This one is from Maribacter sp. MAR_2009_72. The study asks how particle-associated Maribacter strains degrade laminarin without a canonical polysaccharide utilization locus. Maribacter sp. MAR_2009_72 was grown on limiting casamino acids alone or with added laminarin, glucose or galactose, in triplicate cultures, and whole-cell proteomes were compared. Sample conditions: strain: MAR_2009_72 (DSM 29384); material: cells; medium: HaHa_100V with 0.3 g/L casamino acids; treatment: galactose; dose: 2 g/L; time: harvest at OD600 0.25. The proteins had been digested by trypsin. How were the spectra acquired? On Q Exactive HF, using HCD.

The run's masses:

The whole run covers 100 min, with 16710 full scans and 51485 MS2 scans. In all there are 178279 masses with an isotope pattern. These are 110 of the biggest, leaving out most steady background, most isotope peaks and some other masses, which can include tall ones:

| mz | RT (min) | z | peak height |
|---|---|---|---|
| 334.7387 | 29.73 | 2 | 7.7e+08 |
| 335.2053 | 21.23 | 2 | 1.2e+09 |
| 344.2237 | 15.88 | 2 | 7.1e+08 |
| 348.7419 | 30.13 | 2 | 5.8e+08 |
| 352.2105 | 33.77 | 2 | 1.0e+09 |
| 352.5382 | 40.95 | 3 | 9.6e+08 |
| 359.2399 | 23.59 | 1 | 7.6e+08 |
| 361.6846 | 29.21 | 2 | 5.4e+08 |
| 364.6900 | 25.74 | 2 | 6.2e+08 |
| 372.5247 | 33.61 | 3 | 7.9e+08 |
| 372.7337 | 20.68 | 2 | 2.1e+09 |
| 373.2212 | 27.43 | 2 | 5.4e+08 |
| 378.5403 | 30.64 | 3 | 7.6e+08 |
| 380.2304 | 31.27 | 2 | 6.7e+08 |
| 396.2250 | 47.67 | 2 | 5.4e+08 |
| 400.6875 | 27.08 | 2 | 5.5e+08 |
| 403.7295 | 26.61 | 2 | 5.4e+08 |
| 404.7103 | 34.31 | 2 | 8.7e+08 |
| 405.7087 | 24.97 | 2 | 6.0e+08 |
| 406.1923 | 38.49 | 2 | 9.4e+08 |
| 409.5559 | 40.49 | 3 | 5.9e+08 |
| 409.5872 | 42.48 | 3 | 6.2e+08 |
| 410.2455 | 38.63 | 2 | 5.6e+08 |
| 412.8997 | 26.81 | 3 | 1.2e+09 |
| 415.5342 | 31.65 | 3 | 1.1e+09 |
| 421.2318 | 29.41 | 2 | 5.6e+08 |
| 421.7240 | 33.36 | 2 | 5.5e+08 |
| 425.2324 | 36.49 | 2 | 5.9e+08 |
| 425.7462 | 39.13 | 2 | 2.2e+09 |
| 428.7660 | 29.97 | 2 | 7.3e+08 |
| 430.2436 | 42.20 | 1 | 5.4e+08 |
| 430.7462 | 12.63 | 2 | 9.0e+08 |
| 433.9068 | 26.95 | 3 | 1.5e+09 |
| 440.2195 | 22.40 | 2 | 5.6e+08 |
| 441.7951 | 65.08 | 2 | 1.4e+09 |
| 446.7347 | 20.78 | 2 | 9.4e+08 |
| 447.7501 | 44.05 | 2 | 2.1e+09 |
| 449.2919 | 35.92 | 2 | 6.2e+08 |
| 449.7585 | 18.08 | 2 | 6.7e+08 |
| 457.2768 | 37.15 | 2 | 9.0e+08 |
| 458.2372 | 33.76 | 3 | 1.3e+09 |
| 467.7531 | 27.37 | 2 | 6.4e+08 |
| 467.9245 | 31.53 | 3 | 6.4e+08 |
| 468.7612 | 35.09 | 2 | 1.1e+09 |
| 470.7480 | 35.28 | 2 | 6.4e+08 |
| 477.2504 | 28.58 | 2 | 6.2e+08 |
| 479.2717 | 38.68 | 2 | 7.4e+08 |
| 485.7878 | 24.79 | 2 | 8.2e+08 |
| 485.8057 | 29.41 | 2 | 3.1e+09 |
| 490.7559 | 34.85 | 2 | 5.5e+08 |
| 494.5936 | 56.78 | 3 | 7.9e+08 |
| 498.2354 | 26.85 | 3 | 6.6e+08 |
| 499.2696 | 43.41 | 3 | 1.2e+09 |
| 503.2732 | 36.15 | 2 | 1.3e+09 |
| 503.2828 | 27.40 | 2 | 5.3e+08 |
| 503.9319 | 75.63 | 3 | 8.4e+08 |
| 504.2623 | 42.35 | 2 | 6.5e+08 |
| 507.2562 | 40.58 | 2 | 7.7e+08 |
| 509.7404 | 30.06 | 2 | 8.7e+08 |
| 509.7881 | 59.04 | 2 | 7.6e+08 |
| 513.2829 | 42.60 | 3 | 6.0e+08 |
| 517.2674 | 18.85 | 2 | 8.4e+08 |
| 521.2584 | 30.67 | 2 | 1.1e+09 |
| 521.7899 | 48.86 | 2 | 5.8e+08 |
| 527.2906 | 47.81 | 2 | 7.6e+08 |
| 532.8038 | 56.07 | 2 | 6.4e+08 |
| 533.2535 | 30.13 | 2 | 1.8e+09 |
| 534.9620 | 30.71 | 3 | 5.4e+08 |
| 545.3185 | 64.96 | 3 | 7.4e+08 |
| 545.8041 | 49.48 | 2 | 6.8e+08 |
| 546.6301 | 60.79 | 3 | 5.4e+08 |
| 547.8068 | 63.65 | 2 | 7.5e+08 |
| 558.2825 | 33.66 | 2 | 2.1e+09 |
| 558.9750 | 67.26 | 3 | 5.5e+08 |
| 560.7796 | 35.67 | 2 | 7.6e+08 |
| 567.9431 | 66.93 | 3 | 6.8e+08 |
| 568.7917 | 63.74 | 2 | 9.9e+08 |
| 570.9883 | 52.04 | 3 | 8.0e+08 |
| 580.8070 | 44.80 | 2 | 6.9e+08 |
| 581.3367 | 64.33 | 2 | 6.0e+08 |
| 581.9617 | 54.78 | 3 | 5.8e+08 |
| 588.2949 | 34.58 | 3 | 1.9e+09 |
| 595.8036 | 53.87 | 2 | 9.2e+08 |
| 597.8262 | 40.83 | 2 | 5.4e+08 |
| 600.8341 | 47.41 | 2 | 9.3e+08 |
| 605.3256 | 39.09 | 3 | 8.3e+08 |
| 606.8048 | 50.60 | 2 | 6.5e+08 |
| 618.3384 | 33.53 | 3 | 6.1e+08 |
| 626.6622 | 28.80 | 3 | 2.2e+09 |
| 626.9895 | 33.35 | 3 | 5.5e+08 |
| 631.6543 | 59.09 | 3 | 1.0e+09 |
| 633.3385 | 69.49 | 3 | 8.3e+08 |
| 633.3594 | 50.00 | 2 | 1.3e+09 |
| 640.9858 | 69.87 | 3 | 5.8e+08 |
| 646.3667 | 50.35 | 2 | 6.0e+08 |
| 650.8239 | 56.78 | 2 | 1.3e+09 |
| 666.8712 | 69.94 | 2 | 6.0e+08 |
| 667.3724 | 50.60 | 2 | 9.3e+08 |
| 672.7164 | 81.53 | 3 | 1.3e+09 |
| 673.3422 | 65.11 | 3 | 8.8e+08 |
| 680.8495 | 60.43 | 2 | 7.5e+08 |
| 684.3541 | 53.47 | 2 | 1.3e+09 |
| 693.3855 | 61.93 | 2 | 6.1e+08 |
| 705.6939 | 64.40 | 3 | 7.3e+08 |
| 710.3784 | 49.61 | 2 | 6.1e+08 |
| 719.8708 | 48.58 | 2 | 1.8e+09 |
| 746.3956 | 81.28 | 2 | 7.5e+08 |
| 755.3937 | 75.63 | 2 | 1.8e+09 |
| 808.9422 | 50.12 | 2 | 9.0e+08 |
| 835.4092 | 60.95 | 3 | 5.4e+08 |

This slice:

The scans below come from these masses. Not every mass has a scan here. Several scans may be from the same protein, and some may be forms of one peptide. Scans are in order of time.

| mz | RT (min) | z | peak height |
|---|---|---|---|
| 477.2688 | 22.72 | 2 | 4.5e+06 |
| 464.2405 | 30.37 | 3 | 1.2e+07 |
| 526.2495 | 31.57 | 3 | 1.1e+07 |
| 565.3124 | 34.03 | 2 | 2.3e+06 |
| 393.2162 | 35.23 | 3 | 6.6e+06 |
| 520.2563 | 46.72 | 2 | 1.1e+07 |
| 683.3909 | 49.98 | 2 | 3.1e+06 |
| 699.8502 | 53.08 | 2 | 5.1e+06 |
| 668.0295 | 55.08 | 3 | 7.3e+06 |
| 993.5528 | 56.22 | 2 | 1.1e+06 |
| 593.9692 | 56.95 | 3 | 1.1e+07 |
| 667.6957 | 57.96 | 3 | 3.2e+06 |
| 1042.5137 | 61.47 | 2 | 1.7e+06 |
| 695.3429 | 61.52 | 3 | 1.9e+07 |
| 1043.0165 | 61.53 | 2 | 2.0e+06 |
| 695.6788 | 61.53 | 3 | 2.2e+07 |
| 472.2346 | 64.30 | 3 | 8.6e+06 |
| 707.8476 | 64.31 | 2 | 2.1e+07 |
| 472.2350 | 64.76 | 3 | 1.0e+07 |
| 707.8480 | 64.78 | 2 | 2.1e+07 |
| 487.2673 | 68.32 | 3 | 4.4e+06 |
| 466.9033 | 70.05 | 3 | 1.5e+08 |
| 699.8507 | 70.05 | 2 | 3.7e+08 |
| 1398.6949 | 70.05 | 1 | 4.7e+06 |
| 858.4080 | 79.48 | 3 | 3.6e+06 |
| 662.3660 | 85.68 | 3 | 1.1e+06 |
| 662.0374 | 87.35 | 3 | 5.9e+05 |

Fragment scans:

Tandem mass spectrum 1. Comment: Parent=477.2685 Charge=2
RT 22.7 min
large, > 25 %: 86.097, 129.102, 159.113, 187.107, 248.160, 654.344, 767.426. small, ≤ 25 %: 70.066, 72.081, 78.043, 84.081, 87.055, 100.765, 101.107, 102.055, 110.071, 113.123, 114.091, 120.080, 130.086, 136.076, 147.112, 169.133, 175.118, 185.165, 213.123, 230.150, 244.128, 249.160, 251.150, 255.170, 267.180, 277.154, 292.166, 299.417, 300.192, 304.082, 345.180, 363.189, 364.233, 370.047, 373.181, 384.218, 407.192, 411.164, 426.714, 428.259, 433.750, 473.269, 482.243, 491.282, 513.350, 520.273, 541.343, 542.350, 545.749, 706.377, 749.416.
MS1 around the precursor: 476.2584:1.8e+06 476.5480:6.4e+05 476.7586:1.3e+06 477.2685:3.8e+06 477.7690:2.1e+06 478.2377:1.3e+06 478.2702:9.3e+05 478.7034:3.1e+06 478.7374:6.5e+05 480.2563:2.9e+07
Peak labels: y1 +K = 147.112 | y2 +T = 248.160 | y3 +D = 363.189 | y4 +K = 491.282 | y5 +Y = 654.344 | y6 +I = 767.426 | y6++ = 384.218 | y7++ +V = 433.750 | b2 +SV = 187.107 | b3 +I = 300.192 | b6 +YKD = 706.377 | y1-H2O = 129.102 | y1-NH3 = 130.086 | y2-H2O = 230.150 | y3-H2O = 345.180 | y4-H2O = 473.269 | y6-H2O = 749.416 | a2 = 159.113 | int KD = 244.128 | int IY-CO = 249.160 | int IY = 277.154 | int YK = 292.166 | int YKD = 407.192 | int IYKD = 520.273 | imm. V = 72.081 | imm. K-NH3 = 84.081 | imm. L/I = 86.097 | imm. K = 101.107 | imm. Y = 136.076
Putative IDs:
* SVIYKDTK: very strong

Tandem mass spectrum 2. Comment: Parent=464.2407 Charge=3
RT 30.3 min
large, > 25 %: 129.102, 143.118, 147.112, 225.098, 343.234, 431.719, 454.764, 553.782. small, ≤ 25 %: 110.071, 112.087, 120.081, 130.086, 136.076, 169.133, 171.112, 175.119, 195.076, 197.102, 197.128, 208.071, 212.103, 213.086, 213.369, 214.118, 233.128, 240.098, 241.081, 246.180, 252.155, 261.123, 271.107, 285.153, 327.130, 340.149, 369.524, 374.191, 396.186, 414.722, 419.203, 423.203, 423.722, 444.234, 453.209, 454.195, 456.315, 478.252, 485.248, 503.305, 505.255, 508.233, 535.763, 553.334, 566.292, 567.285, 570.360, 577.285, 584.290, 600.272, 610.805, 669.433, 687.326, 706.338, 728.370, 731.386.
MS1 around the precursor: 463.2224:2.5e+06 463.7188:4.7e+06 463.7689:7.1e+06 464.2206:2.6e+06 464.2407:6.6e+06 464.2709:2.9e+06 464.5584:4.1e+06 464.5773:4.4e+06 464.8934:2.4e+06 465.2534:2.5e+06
Peak labels: y1 +R = 175.119 | y4 +TAR = 503.305 | y4++ = 252.155 | y6++ +ED = 374.191 | y7++ +V = 423.722 | y8++ +Y = 505.255 | y9++ +P = 553.782 | y9+++ = 369.524 | y10++ +N = 610.805 | b2 +GL = 171.112 | b3 +N = 285.153 | y7-H2O++ = 414.722 | a2 = 143.118 | imm. R-NH3 = 112.087 | imm. Y = 136.076
Putative IDs:
* GLNPYVEDTARR: very strong

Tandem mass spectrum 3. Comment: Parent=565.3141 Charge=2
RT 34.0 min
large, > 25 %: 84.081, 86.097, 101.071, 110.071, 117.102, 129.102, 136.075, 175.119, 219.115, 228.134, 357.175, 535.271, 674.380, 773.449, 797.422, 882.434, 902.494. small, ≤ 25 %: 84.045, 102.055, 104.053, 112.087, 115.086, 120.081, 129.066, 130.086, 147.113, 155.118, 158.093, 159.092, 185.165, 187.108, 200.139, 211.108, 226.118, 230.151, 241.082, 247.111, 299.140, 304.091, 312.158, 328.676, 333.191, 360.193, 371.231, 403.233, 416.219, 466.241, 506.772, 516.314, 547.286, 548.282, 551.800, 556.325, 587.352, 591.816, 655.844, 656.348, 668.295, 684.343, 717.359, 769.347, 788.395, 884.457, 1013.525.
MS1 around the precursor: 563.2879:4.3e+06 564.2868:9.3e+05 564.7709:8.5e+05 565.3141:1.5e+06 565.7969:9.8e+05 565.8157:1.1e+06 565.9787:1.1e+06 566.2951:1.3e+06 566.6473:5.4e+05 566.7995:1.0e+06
Peak labels: y1 +R = 175.119 | y3 +VE = 403.233 | y4 +I = 516.314 | y5 +A = 587.352 | y6 +S = 674.380 | y7 +V = 773.449 | y8 +E = 902.494 | b2 +VQ = 228.134 | b3 +E = 357.175 | y1-NH3 = 158.093 | y9-NH3 = 1013.525 | y9-H2O++ = 506.772 | b2-NH3 = 211.108 | a2 = 200.139 | int VSAI = 371.231 | imm. E-H2O = 84.045 | imm. L/I = 86.097 | imm. Q = 101.071 | imm. E = 102.055 | imm. R-NH3 = 112.087
Putative IDs:
* VQEVSAIVER: very strong

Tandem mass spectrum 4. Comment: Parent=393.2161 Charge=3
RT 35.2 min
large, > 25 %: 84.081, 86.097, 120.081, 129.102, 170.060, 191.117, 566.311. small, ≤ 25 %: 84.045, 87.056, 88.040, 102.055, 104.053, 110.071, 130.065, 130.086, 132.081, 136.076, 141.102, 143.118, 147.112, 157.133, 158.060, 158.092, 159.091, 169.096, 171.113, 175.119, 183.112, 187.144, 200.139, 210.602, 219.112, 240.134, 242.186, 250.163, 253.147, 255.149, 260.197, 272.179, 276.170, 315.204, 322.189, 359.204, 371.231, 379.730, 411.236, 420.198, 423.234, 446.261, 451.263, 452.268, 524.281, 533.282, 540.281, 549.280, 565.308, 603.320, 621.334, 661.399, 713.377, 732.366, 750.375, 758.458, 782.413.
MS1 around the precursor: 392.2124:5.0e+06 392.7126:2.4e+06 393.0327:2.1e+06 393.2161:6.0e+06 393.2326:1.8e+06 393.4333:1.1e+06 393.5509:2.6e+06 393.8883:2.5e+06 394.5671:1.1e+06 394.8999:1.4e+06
Peak labels: y1 +R = 175.119 | y2 +F = 322.189 | y3 +T = 423.234 | y4 +T = 524.281 | y5 +P = 621.334 | y6 +E = 750.375 | y1-NH3 = 158.092 | y5-H2O = 603.320 | y6-H2O = 732.366 | b3-NH3 = 411.236 | b4-NH3 = 540.281 | a2 = 272.179 | int LKE = 371.231 | imm. E-H2O = 84.045 | imm. K-NH3 = 84.081 | imm. L/I = 86.097 | imm. E = 102.055 | imm. F = 120.081 | imm. W = 159.091
Putative IDs:
* WLKEPTTFR: very strong

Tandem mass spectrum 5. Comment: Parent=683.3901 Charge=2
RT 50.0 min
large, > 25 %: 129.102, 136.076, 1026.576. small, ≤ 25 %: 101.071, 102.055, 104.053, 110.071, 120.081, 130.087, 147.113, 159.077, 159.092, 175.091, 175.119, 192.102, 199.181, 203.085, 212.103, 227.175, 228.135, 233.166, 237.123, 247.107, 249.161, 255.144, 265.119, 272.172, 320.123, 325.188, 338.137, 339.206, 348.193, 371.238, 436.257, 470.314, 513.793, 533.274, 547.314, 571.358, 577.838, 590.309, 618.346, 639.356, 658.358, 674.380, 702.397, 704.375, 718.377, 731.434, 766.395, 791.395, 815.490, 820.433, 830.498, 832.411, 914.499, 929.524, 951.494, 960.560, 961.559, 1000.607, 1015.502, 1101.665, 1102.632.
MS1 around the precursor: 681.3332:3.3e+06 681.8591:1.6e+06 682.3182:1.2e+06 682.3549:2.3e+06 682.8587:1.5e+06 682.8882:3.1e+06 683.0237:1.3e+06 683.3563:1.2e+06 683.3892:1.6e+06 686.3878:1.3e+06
Peak labels: y1 +K = 147.113 | y5 = 547.314 | y6 +A = 618.346 | y7 +L = 731.434 | y8 +V = 830.498 | y10 +GI = 1000.607 | y11 +T = 1101.665 | b2 +YT = 265.119 | y1-H2O = 129.102 | y1-NH3 = 130.087 | b2-H2O = 247.107 | a2 = 237.123 | parent-H2O++ = 674.380 | imm. E = 102.055 | imm. Y = 136.076
Putative IDs:
* YTTGIVLAGTEIK: strong

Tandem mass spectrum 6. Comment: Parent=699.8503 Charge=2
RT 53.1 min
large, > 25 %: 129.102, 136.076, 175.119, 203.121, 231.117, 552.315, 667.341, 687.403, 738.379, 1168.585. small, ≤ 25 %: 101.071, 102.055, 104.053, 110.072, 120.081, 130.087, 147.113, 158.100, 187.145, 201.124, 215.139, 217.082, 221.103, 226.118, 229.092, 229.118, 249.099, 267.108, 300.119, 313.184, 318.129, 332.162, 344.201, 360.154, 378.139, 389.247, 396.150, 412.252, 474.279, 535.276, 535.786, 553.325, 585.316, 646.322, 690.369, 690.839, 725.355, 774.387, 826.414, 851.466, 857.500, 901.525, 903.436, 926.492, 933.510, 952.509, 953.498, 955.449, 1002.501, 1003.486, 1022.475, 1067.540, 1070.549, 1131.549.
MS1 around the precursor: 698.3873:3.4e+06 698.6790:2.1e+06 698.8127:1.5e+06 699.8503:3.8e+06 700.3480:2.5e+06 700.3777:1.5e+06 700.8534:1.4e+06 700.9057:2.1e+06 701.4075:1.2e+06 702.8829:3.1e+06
Peak labels: y1 +R = 175.119 | y3 +LT = 389.247 | y4 +Y = 552.315 | y5 +D = 667.341 | y6 +A = 738.379 | y7 +I = 851.466 | y8 +T = 952.509 | y9 +D = 1067.540 | y10 +T = 1168.585 | b2 +MV = 231.117 | b3 +T = 332.162 | a2 = 203.121 | parent-H2O++ = 690.839 | int TI-CO = 187.145 | int VT = 201.124 | int TI = 215.139 | int TD = 217.082 | int TDT-H2O = 300.119 | int TDT = 318.129 | imm. M = 104.053 | imm. Y = 136.076
Putative IDs:
* MVTDTIADYLTR: very strong

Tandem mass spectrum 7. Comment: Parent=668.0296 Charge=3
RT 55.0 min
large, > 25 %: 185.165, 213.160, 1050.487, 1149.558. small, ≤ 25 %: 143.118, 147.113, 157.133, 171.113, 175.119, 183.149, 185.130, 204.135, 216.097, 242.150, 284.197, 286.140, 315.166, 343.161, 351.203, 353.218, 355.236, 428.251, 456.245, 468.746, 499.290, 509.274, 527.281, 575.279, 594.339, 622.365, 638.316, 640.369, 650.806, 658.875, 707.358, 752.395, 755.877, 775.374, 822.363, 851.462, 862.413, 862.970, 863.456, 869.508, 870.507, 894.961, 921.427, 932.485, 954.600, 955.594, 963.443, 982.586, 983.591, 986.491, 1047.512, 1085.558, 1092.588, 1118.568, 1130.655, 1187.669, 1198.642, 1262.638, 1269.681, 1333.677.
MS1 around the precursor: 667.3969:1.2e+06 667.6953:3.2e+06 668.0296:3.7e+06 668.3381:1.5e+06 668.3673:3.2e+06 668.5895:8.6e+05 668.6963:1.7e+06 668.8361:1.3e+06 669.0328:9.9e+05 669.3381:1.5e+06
Peak labels: y1 +K = 147.113 | y6 = 638.316 | y7 +H = 775.374 | y8 +S = 862.413 | y10 +ST = 1050.487 | y11 +V = 1149.558 | y11++ = 575.279 | y12 +I = 1262.638 | y13 +A = 1333.677 | y15++ +GI = 752.395 | y18++ +N[+0.9840]GL = 894.961 | b2 +VL = 213.160 | y10-CH4SO = 986.491 | y11-CH4SO = 1085.558 | y12-CH4SO = 1198.642 | y13-CH4SO = 1269.681 | a2 = 185.165 | int GIA = 242.150 | int LGI = 284.197 | int LN[+0.9840]G = 286.140 | int N[+0.9840]GLG = 343.161 | int LGIA = 355.236
Putative IDs:
* VLN[+0.9840]GLGIAIVSTSHGVM[+15.9949]TSK isolated at M+1: strong

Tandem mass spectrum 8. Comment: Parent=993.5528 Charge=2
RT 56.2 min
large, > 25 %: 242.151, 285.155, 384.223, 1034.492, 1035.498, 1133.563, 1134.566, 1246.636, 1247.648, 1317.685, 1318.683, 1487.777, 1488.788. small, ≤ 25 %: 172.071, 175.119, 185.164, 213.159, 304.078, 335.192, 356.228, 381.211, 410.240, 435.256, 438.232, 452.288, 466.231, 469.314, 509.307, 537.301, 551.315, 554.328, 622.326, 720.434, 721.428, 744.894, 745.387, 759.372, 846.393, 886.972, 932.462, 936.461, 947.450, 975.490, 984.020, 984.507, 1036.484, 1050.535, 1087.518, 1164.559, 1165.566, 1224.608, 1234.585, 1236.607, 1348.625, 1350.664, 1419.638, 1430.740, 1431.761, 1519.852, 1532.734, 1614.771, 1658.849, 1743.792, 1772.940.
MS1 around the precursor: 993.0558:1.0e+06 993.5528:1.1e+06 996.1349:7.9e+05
Peak labels: y3 +TSK = 335.192 | y4 +M = 466.231 | y6 +GV = 622.326 | y7 +H = 759.372 | y9 +TS = 947.450 | y10 +S = 1034.492 | y11 +V = 1133.563 | y12 +I = 1246.636 | y13 +A = 1317.685 | y14 +I = 1430.740 | y15 +G = 1487.777 | b2 +VL = 213.159 | b4 +NG = 384.223 | b6 +LG = 554.328 | b6-NH3 = 537.301 | b8-H2O = 720.434 | b8-NH3 = 721.428 | a2 = 185.164 | a4 = 356.228 | parent-NH3++ = 984.020 | int GIA = 242.151 | int LNG = 285.155 | y10 M+1 = 1035.498 | y11 M+1 = 1134.566 | y12 M+1 = 1247.648 | y13 M+1 = 1318.683 | y15 M+1 = 1488.788
Putative IDs:
* VLNGLGIAIVSTSHGVMTSK isolated at M+2: very strong

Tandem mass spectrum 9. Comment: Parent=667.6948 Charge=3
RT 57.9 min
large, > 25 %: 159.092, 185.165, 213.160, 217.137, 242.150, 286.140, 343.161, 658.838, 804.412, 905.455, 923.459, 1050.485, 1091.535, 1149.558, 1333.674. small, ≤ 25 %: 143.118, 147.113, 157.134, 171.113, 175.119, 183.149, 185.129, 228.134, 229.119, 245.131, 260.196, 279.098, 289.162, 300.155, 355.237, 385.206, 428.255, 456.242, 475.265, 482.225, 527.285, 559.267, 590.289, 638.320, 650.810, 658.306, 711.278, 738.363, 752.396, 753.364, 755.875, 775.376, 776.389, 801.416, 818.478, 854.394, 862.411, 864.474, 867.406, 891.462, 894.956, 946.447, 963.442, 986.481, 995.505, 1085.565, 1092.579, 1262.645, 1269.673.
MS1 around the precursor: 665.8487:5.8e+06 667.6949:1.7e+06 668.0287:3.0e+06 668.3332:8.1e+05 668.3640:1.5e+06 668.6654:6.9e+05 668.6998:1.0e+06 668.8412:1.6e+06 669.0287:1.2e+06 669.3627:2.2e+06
Peak labels: y1 +K = 147.113 | y4 +M[+15.9949]TS = 482.225 | y6 +GV = 638.320 | y7 +H = 775.376 | y8 +S = 862.411 | y9 +T = 963.442 | y10 +S = 1050.485 | y11 +V = 1149.558 | y12 +I = 1262.645 | y13 +A = 1333.674 | y15++ +GI = 752.396 | y18++ +N[+0.9840]GL = 894.956 | b2 +VL = 213.160 | b4 +N[+0.9840]G = 385.206 | y3-H2O++ = 159.092 | y9-NH3 = 946.447 | y11-CH4SO = 1085.565 | y13-CH4SO = 1269.673 | y13-NH3++ = 658.838 | a2 = 185.165 | int GLG = 228.134 | int GIA = 242.150 | int LN[+0.9840]G = 286.140 | int N[+0.9840]GLG = 343.161
Putative IDs:
* VLN[+0.9840]GLGIAIVSTSHGVM[+15.9949]TSK: strong

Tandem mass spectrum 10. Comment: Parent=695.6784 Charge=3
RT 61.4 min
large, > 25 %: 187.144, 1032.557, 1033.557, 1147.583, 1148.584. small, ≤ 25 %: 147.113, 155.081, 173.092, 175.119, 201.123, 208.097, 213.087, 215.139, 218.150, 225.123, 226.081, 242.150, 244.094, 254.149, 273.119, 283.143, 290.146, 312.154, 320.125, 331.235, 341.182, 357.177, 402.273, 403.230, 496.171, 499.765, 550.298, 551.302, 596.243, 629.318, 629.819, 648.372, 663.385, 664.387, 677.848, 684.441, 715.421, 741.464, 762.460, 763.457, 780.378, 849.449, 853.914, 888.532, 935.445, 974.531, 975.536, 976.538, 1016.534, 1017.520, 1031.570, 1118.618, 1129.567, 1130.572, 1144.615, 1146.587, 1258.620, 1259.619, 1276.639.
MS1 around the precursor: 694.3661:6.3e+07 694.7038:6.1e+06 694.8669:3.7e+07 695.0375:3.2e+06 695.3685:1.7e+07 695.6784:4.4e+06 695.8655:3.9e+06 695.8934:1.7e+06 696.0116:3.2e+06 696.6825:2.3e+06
Peak labels: y1 +K = 147.113 | y2 +A = 218.150 | y3 +L = 331.235 | y4 +A = 402.273 | y7 +ELA = 715.421 | y10 +DAD = 1016.534 | y11 +K = 1144.615 | y15++ = 780.378 | y16++ +F = 853.914 | y17++ +Y = 935.445 | b2 +TL = 215.139 | y2-NH3 = 201.123 | y10-H2O++ = 499.765 | a2 = 187.144
Putative IDs:
* TLYFGDNEKDADELAALAK isolated at M+1: very strong

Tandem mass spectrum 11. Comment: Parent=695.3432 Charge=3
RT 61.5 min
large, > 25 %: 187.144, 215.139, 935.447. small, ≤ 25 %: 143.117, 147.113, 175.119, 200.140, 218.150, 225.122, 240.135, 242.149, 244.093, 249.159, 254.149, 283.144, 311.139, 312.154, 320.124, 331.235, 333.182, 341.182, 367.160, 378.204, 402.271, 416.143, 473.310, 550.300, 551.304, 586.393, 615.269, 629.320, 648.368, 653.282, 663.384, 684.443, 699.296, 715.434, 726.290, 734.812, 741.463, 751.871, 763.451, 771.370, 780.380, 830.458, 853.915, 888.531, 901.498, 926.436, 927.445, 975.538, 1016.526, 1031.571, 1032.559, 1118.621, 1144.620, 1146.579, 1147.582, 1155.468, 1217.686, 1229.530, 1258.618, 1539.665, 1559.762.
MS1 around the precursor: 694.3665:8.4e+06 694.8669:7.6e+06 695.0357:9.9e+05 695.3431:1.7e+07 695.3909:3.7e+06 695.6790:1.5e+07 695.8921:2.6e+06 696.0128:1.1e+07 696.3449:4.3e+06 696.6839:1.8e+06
Peak labels: y1 +K = 147.113 | y2 +A = 218.150 | y3 +L = 331.235 | y4 +A = 402.271 | y5 +A = 473.310 | y6 +L = 586.393 | y7 +E = 715.434 | y8 +D = 830.458 | y9 +A = 901.498 | y10 +D = 1016.526 | y11 +K = 1144.620 | y14++ +DNE = 751.871 | y15 +G = 1559.762 | y15++ = 780.380 | y16++ +F = 853.915 | y17++ +Y = 935.447 | b2 +TL = 215.139 | b3 +Y = 378.204 | y2-H2O = 200.140 | y15-H2O++ = 771.370 | y17-H2O++ = 926.436 | a2 = 187.144 | int NE = 244.093 | int YF-CO = 283.144 | int YF = 311.139 | int FGD = 320.124 | int GDNE = 416.143
Putative IDs:
* TLYFGDNEKDADELAALAK: very strong

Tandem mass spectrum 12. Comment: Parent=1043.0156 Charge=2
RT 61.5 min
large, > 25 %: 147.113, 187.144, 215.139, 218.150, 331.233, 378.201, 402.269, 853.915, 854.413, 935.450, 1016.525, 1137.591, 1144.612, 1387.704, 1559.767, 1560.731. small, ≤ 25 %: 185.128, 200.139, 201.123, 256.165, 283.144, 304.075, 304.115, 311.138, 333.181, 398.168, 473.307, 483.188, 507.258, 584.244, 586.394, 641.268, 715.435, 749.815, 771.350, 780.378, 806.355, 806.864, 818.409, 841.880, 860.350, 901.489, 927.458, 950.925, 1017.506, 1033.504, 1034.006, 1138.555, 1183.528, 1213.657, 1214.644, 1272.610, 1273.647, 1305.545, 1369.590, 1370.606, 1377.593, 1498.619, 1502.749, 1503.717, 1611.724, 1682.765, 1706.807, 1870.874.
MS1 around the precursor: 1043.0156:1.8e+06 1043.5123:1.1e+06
Peak labels: y1 +K = 147.113 | y2 +A = 218.150 | y3 +L = 331.233 | y4 +A = 402.269 | y5 +A = 473.307 | y6 +L = 586.394 | y7 +E = 715.435 | y9 +AD = 901.489 | y10 +D = 1016.525 | y11 +K = 1144.612 | y12 +E = 1273.647 | y13 +N = 1387.704 | y14 +D = 1502.749 | y15 +G = 1559.767 | y15++ = 780.378 | y16 +F = 1706.807 | y16++ = 853.915 | y17++ +Y = 935.450 | b2 +TL = 215.139 | b3 +Y = 378.201 | b10 = 1183.528 | b12 +AD = 1369.590 | b13 +E = 1498.619 | b13++ = 749.815 | b14 +L = 1611.724 | b14++ = 806.355 | b15 +A = 1682.765 | b15++ = 841.880 | y2-H2O = 200.139 | y2-NH3 = 201.123 | b4-H2O = 507.258 | a2 = 187.144 | parent-H2O++ = 1033.504 | parent-NH3++ = 1034.006 | int LA = 185.128 | int LAA = 256.165 | int YF-CO = 283.144 | int YF = 311.138 | int YFGD = 483.188 | b14++ M+1 = 806.864 | y16++ M+1 = 854.413
Putative IDs:
* TLYFGDNEKDADELAALAK isolated at M+1: very strong

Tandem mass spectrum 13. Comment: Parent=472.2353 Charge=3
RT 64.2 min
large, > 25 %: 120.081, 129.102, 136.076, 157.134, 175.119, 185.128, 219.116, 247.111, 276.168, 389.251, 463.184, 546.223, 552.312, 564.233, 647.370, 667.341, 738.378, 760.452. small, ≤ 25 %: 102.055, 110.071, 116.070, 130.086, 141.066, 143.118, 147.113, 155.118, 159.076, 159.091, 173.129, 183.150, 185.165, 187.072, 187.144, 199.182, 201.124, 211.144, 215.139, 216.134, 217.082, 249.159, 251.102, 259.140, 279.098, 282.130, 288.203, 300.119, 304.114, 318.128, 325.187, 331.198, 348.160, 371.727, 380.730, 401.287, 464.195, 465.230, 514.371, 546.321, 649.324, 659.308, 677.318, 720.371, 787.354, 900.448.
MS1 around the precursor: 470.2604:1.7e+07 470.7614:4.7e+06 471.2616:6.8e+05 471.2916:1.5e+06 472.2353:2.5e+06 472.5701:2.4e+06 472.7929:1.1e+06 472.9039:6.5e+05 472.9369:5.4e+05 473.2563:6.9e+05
Against scan 6, the neutral mass is about 16.00 Da heavier. The peaks in common include scan 6's y1, y3, y4, y5 and y6. Shifted by that mass: that scan's b2 to 247.111, b3 to 348.160.
Peak labels: y1 +R = 175.119 | y2 +T = 276.168 | y3 +L = 389.251 | y4 +Y = 552.312 | y5 +D = 667.341 | y6 +A = 738.378 | b2 +M[+15.9949]V = 247.111 | b3 +T = 348.160 | b4 +D = 463.184 | b5 +T = 564.233 | b6 +I = 677.318 | y2-NH3 = 259.140 | y5-H2O = 649.324 | y6-H2O = 720.371 | b5-H2O = 546.223 | b6-H2O = 659.308 | a2 = 219.116 | int IA-CO = 157.134 | int AD-CO = 159.076 | int VT-CO = 173.129 | int IA = 185.128 | int AD = 187.072 | int TI-CO = 187.144 | int VT = 201.124 | int TI = 215.139 | int TD = 217.082 | int DY-CO = 251.102 | int DY = 279.098 | int TDT-H2O = 300.119 | int TDT = 318.128 | imm. Y = 136.076
Putative IDs:
* M[+15.9949]VTDTIADYLTR: very strong

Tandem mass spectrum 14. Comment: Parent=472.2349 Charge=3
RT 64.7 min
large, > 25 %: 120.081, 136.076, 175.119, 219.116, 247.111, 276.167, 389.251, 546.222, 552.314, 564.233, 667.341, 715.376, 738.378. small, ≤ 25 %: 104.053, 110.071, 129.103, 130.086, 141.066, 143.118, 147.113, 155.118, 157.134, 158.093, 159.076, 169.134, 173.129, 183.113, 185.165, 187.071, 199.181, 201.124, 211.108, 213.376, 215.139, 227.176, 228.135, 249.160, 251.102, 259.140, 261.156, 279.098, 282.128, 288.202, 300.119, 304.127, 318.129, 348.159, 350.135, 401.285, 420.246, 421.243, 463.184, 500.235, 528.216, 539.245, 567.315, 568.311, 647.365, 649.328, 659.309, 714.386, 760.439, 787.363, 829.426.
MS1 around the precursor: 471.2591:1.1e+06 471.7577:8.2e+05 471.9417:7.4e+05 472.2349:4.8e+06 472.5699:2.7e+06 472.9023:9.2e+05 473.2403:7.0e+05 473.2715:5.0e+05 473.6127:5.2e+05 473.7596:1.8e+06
The same precursor as scan 13. The peaks in common include that scan's b4, b5, y1, y2, y3, y4, y5 and y6.
Peak labels: y1 +R = 175.119 | y2 +T = 276.167 | y3 +L = 389.251 | y4 +Y = 552.314 | y5 +D = 667.341 | y6 +A = 738.378 | b2 +M[+15.9949]V = 247.111 | b3 +T = 348.159 | b4 +D = 463.184 | b5 +T = 564.233 | y1-NH3 = 158.093 | y2-NH3 = 259.140 | y5-H2O = 649.328 | b2-CH4SO = 183.113 | b5-CH4SO = 500.235 | b5-H2O = 546.222 | b6-H2O = 659.309 | a2 = 219.116 | int AD-CO = 159.076 | int VT-CO = 173.129 | int AD = 187.071 | int VT = 201.124 | int TI = 215.139 | int DY-CO = 251.102 | int DY = 279.098 | int TDT-H2O = 300.119 | int TDT = 318.129 | int ADY = 350.135 | imm. M = 104.053 | imm. Y = 136.076
Putative IDs:
* M[+15.9949]VTDTIADYLTR: very strong

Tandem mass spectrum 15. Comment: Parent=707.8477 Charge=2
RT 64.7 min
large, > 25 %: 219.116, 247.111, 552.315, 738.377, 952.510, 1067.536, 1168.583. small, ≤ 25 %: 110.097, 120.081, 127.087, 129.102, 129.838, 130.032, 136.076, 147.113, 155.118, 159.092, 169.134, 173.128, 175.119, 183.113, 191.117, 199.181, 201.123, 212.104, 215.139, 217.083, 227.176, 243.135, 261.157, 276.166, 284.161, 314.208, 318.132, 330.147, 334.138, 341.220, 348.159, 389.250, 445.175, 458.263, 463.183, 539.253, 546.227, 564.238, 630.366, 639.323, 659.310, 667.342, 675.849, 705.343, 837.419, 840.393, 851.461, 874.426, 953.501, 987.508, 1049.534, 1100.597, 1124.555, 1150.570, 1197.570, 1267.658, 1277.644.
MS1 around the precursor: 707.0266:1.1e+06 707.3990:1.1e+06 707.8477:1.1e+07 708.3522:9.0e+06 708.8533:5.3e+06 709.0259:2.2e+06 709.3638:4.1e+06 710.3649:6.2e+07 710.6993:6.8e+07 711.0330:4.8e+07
Same neutral mass as scan 14, in a different charge state and at about the same time. Shared peaks include scan 14's b4, b5, y1, y2, y3, y4, y5 and y6.
Peak labels: y1 +R = 175.119 | y2 +T = 276.166 | y3 +L = 389.250 | y4 +Y = 552.315 | y5 +D = 667.342 | y6 +A = 738.377 | y7 +I = 851.461 | y8 +T = 952.510 | y9 +D = 1067.536 | y10 +T = 1168.583 | y11 +V = 1267.658 | b2 +M[+15.9949]V = 247.111 | b3 +T = 348.159 | b4 +D = 463.183 | b5 +T = 564.238 | y9-H2O = 1049.534 | y10-H2O = 1150.570 | b2-CH4SO = 183.113 | b3-CH4SO = 284.161 | b3-H2O = 330.147 | b4-H2O = 445.175 | b5-H2O = 546.227 | b6-H2O = 659.310 | a2 = 219.116 | parent-CH4SO++ = 675.849 | int VT-CO = 173.128 | int VT = 201.123 | int TI = 215.139 | int TD = 217.083 | int TDT = 318.132 | imm. Y = 136.076
Putative IDs:
* M[+15.9949]VTDTIADYLTR: very strong

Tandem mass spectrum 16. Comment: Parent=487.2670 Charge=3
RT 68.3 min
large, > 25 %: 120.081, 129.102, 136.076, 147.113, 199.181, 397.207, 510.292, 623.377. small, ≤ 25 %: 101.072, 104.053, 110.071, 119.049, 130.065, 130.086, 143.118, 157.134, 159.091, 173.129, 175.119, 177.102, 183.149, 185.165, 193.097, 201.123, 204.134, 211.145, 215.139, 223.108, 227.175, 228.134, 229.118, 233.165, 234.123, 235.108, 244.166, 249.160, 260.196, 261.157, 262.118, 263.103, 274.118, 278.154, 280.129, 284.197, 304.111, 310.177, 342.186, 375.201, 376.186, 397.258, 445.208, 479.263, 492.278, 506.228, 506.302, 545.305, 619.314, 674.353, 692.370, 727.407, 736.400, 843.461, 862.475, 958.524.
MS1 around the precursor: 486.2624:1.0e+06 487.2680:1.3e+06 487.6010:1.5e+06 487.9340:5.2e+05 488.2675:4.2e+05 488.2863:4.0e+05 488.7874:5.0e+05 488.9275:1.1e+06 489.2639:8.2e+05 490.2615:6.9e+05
Peak labels: y1 +K = 147.113 | y2 +Y = 310.177 | y3 +S = 397.207 | y4 +L = 510.292 | y5 +I = 623.377 | y7 +GY = 843.461 | b2 +IL = 227.175 | b6 = 674.353 | y1-H2O = 129.102 | y1-NH3 = 130.086 | y4-H2O = 492.278 | a2 = 199.181 | int LS-CO = 173.129 | int LS = 201.123 | int LF-CO = 233.165 | int FD-CO = 235.108 | int LF = 261.157 | int FD = 263.103 | int LFD = 376.186 | imm. Q = 101.072 | imm. F = 120.081 | imm. Y = 136.076
Putative IDs:
* ILFDQGYILSYK: very strong

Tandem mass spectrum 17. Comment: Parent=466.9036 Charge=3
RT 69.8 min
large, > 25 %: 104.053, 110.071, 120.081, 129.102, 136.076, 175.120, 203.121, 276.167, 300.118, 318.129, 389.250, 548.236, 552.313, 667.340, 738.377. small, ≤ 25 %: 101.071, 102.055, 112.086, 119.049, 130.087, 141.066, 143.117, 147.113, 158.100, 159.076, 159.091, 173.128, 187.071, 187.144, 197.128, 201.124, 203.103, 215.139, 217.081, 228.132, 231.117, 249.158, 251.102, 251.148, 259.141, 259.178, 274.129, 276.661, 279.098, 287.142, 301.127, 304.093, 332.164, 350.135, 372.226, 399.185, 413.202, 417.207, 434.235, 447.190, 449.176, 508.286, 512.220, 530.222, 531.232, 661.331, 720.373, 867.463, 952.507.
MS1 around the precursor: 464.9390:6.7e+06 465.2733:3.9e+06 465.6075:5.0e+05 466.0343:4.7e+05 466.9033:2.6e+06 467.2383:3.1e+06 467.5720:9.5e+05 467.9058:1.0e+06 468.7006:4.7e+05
Same neutral mass as scan 6, at another charge, but 17 min later. Recurring here: scan 6's b2, b3, y1, y3, y4, y5, y6 and y8.
Peak labels: y1 +R = 175.120 | y2 +T = 276.167 | y3 +L = 389.250 | y4 +Y = 552.313 | y4++ = 276.661 | y5 +D = 667.340 | y6 +A = 738.377 | y8 +TI = 952.507 | b2 +MV = 231.117 | b3 +T = 332.164 | b4 +D = 447.190 | b5 +T = 548.236 | y2-NH3 = 259.141 | y3-NH3 = 372.226 | y6-H2O = 720.373 | b5-H2O = 530.222 | a2 = 203.121 | int AD-CO = 159.076 | int VT-CO = 173.128 | int AD = 187.071 | int TI-CO = 187.144 | int TI-H2O = 197.128 | int VT = 201.124 | int TI = 215.139 | int TD = 217.081 | int DY-CO = 251.102 | int DY = 279.098 | int TDT-H2O = 300.118 | int TDT = 318.129 | int ADY = 350.135 | imm. M = 104.053 | imm. R-NH3 = 112.086 | imm. Y = 136.076
Putative IDs:
* MVTDTIADYLTR: very strong

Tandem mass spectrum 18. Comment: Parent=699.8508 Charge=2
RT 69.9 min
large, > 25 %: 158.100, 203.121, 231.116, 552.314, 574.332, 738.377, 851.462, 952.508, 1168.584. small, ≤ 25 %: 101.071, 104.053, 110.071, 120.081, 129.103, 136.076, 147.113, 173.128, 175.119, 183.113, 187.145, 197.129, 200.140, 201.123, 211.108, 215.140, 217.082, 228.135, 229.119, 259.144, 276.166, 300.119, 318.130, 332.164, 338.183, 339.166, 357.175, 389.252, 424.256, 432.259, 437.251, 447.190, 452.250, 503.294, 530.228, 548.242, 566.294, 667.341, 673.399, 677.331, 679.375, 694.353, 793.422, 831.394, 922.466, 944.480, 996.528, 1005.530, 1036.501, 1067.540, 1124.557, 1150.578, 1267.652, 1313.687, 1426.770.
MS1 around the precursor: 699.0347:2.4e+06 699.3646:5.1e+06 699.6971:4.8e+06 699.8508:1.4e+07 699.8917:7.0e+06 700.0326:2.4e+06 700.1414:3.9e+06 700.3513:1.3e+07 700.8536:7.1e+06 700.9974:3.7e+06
The same precursor as scan 6, but 17 min later. Recurring here: that scan's y3, y4, y5, y6, y7, y8, y9 and y10.
Peak labels: y1 +R = 175.119 | y2 +T = 276.166 | y3 +L = 389.252 | y4 +Y = 552.314 | y5 +D = 667.341 | y6 +A = 738.377 | y7 +I = 851.462 | y8 +T = 952.508 | y9 +D = 1067.540 | y10 +T = 1168.584 | y11 +V = 1267.652 | b2 +MV = 231.116 | b3 +T = 332.164 | b4 +D = 447.190 | b5 +T = 548.242 | y10-H2O = 1150.578 | b5-H2O = 530.228 | a2 = 203.121 | int VT-CO = 173.128 | int VT-H2O = 183.113 | int TI-CO = 187.145 | int TI-H2O = 197.129 | int VT = 201.123 | int TI = 215.140 | int TD = 217.082 | int TDT-H2O = 300.119 | int TDT = 318.130 | imm. M = 104.053 | imm. Y = 136.076
Putative IDs:
* MVTDTIADYLTR: very strong

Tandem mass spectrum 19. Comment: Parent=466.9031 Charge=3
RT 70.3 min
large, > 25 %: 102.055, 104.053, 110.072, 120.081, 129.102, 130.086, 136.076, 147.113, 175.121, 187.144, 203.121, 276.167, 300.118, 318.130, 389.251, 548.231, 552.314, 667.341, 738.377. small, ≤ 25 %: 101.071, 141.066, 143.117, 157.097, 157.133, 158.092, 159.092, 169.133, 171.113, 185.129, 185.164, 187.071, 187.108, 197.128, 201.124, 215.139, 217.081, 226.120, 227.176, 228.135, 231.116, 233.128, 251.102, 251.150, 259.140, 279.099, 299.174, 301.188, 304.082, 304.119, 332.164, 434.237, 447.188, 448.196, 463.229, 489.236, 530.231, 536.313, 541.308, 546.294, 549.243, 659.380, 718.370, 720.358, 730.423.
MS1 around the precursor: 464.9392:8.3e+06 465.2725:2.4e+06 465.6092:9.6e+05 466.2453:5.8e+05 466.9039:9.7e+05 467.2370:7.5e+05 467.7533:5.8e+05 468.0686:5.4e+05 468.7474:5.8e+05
The same neutral mass as scan 18, at another charge and at about the same time. Shared peaks include that scan's b3, b4, y1, y2, y3, y4, y5 and y6.
Peak labels: y1 +R = 175.121 | y2 +T = 276.167 | y3 +L = 389.251 | y4 +Y = 552.314 | y5 +D = 667.341 | y6 +A = 738.377 | b2 +MV = 231.116 | b3 +T = 332.164 | b4 +D = 447.188 | y1-NH3 = 158.092 | y2-NH3 = 259.140 | b5-H2O = 530.231 | a2 = 203.121 | int IA-CO = 157.133 | int IA = 185.129 | int AD = 187.071 | int TI-CO = 187.144 | int TI-H2O = 197.128 | int VT = 201.124 | int TI = 215.139 | int TD = 217.081 | int DY-CO = 251.102 | int DY = 279.099 | int TDT-H2O = 300.118 | int TDT = 318.130 | imm. M = 104.053 | imm. Y = 136.076
Putative IDs:
* MVTDTIADYLTR: very strong

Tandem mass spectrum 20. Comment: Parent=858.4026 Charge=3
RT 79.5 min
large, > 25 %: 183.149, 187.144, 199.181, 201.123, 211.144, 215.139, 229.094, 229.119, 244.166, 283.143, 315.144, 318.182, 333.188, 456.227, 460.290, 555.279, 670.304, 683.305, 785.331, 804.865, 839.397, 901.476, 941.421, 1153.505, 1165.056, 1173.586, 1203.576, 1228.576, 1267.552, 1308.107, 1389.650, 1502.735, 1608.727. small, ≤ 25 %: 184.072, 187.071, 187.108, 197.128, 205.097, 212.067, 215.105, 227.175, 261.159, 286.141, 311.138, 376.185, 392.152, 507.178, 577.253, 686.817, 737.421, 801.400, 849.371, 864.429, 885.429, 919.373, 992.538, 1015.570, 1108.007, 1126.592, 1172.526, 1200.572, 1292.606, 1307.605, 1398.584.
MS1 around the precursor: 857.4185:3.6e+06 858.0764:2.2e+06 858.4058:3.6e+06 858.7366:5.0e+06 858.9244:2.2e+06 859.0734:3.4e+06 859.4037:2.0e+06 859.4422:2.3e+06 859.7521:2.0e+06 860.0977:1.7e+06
Peak labels: y4 = 555.279 | y5 +N[+0.9840] = 670.304 | y6 +D = 785.331 | y8 +GV = 941.421 | y10 +PD = 1153.505 | y10++ = 577.253 | y11 +N = 1267.552 | y12 +M = 1398.584 | y14 +PL = 1608.727 | y14++ = 804.865 | b2 +NN = 229.094 | b3 +Y = 392.152 | b4 +D = 507.178 | b2-NH3 = 212.067 | b7-NH3 = 849.371 | int DLF = 376.185 | int PLMN = 456.227
Putative IDs:
* NNYDLFVVPLMNPDGVDN[+0.9840]GHWR: very strong

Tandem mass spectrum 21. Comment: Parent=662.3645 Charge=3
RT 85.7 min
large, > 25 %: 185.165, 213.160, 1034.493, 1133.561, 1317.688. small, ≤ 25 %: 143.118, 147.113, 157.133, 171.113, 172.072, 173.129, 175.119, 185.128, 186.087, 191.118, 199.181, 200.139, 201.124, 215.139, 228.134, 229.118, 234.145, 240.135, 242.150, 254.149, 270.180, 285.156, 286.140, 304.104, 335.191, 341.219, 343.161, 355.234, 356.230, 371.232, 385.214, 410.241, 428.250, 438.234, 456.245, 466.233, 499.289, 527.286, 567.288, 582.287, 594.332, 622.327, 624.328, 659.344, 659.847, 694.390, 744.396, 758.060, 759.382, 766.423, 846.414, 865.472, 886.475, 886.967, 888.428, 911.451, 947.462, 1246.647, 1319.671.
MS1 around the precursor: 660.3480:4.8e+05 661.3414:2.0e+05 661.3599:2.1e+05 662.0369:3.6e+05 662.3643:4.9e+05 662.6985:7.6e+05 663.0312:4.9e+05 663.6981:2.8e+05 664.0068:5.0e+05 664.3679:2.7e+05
Relative to scan 9, the neutral mass is about 15.99 Da lighter. Shared peaks include that scan's b2, b4 and y1. Shifted by that mass: scan 9's y4 to 466.233, y6 to 622.327, y7 to 759.382, y8 to 846.414, y9 to 947.462.
Peak labels: y1 +K = 147.113 | y2 +S = 234.145 | y3 +T = 335.191 | y4 +M = 466.233 | y6 +GV = 622.327 | y7 +H = 759.382 | y8 +S = 846.414 | y9 +T = 947.462 | y10 +S = 1034.493 | y11 +V = 1133.561 | y11++ = 567.288 | y12 +I = 1246.647 | y13 +A = 1317.688 | y13++ = 659.344 | y15++ +GI = 744.396 | y18++ +N[+0.9840]GL = 886.967 | b2 +VL = 213.160 | b4 +N[+0.9840]G = 385.214 | a2 = 185.165 | int GL-CO = 143.118 | int IA-CO = 157.133 | int GL = 171.113 | int IA = 185.128 | int LN[+0.9840]-CO = 201.124 | int GLG = 228.134 | int LN[+0.9840] = 229.118 | int GIA = 242.150 | int LN[+0.9840]G = 286.140 | int GLGI = 341.219 | int N[+0.9840]GLG = 343.161 | int LGIA = 355.234 | y13++ M+1 = 659.847
Putative IDs:
* VLN[+0.9840]GLGIAIVSTSHGVMTSK: strong

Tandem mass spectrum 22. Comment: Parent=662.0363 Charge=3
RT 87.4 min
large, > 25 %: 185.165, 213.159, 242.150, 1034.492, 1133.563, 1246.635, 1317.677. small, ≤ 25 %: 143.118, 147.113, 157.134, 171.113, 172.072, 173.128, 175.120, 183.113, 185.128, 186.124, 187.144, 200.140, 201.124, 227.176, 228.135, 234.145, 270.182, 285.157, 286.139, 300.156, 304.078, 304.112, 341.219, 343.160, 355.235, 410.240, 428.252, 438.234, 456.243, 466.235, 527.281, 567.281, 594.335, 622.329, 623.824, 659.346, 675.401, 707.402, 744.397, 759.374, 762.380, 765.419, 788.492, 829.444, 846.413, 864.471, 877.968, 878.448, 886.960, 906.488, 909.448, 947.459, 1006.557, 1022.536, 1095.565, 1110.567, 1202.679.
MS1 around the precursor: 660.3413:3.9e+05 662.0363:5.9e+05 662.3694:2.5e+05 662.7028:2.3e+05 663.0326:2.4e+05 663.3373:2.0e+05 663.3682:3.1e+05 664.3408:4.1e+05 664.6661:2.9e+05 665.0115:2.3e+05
Against scan 21, this peptide measures about 0.98 Da lighter. Shared peaks include that scan's y9, y10, y11, y11++, y12, y13, y13++ and y15++.
Peak labels: y1 +K = 147.113 | y2 +S = 234.145 | y4 +MT = 466.235 | y6 +GV = 622.329 | y7 +H = 759.374 | y8 +S = 846.413 | y9 +T = 947.459 | y10 +S = 1034.492 | y11 +V = 1133.563 | y11++ = 567.281 | y12 +I = 1246.635 | y12++ = 623.824 | y13 +A = 1317.677 | y13++ = 659.346 | y15++ +GI = 744.397 | y17++ +GL = 829.444 | b2 +VL = 213.159 | y18-NH3++ = 877.968 | a2 = 185.165 | int GL-CO = 143.118 | int IA-CO = 157.134 | int GL = 171.113 | int NG = 172.072 | int IA = 185.128 | int LN-CO = 200.140 | int LN = 228.135 | int GIA = 242.150 | int LNG = 285.157 | int GLGI = 341.219 | int LGIA = 355.235
Putative IDs:
* VLNGLGIAIVSTSHGVMTSK: very strong

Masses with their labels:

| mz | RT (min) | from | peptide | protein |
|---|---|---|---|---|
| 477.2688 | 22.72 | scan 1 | SVIYKDTK | - |
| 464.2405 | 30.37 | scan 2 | GLNPYVEDTARR | - |
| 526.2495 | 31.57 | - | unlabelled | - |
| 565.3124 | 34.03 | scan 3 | VQEVSAIVER | - |
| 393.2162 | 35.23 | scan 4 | WLKEPTTFR | - |
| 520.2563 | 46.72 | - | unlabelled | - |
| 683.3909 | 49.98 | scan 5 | YTTGIVLAGTEIK | - |
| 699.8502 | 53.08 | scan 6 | MVTDTIADYLTR | rpsH |
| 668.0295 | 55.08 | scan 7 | VLN[+0.9840]GLGIAIVSTSHGVM[+15.9949]TSK isolated at M+1 | rpsH |
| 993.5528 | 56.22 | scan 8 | VLNGLGIAIVSTSHGVMTSK isolated at M+2 | rpsH |
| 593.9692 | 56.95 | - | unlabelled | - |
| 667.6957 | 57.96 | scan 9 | VLN[+0.9840]GLGIAIVSTSHGVM[+15.9949]TSK | rpsH |
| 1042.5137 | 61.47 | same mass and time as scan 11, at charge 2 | TLYFGDNEKDADELAALAK | - |
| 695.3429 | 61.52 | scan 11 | TLYFGDNEKDADELAALAK | - |
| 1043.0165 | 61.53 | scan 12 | TLYFGDNEKDADELAALAK isolated at M+1 | - |
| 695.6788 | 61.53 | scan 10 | TLYFGDNEKDADELAALAK isolated at M+1 | - |
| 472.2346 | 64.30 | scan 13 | M[+15.9949]VTDTIADYLTR | rpsH |
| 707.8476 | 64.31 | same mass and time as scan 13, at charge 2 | M[+15.9949]VTDTIADYLTR | rpsH |
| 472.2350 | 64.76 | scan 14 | M[+15.9949]VTDTIADYLTR | rpsH |
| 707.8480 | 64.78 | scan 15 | M[+15.9949]VTDTIADYLTR | rpsH |
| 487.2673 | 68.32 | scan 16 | ILFDQGYILSYK | rpsH |
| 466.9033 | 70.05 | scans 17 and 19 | MVTDTIADYLTR | rpsH |
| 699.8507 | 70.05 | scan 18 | MVTDTIADYLTR | rpsH |
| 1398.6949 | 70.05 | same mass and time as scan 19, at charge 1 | MVTDTIADYLTR | rpsH |
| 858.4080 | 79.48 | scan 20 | NNYDLFVVPLMNPDGVDN[+0.9840]GHWR | - |
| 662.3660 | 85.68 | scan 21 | VLN[+0.9840]GLGIAIVSTSHGVMTSK | rpsH |
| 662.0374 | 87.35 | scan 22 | VLNGLGIAIVSTSHGVMTSK | rpsH |

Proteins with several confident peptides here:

- Scans 6, 7, 8, 9, 13, 14, 15, 16, 17, 18, 19, 21 and 22: 3 peptides of Small ribosomal subunit protein uS8 (rpsH, A0A1H4NAS5, Maribacter dokdonensis). These scans cover residues 1-12, 38-49 and 97-116 of its 132 residues.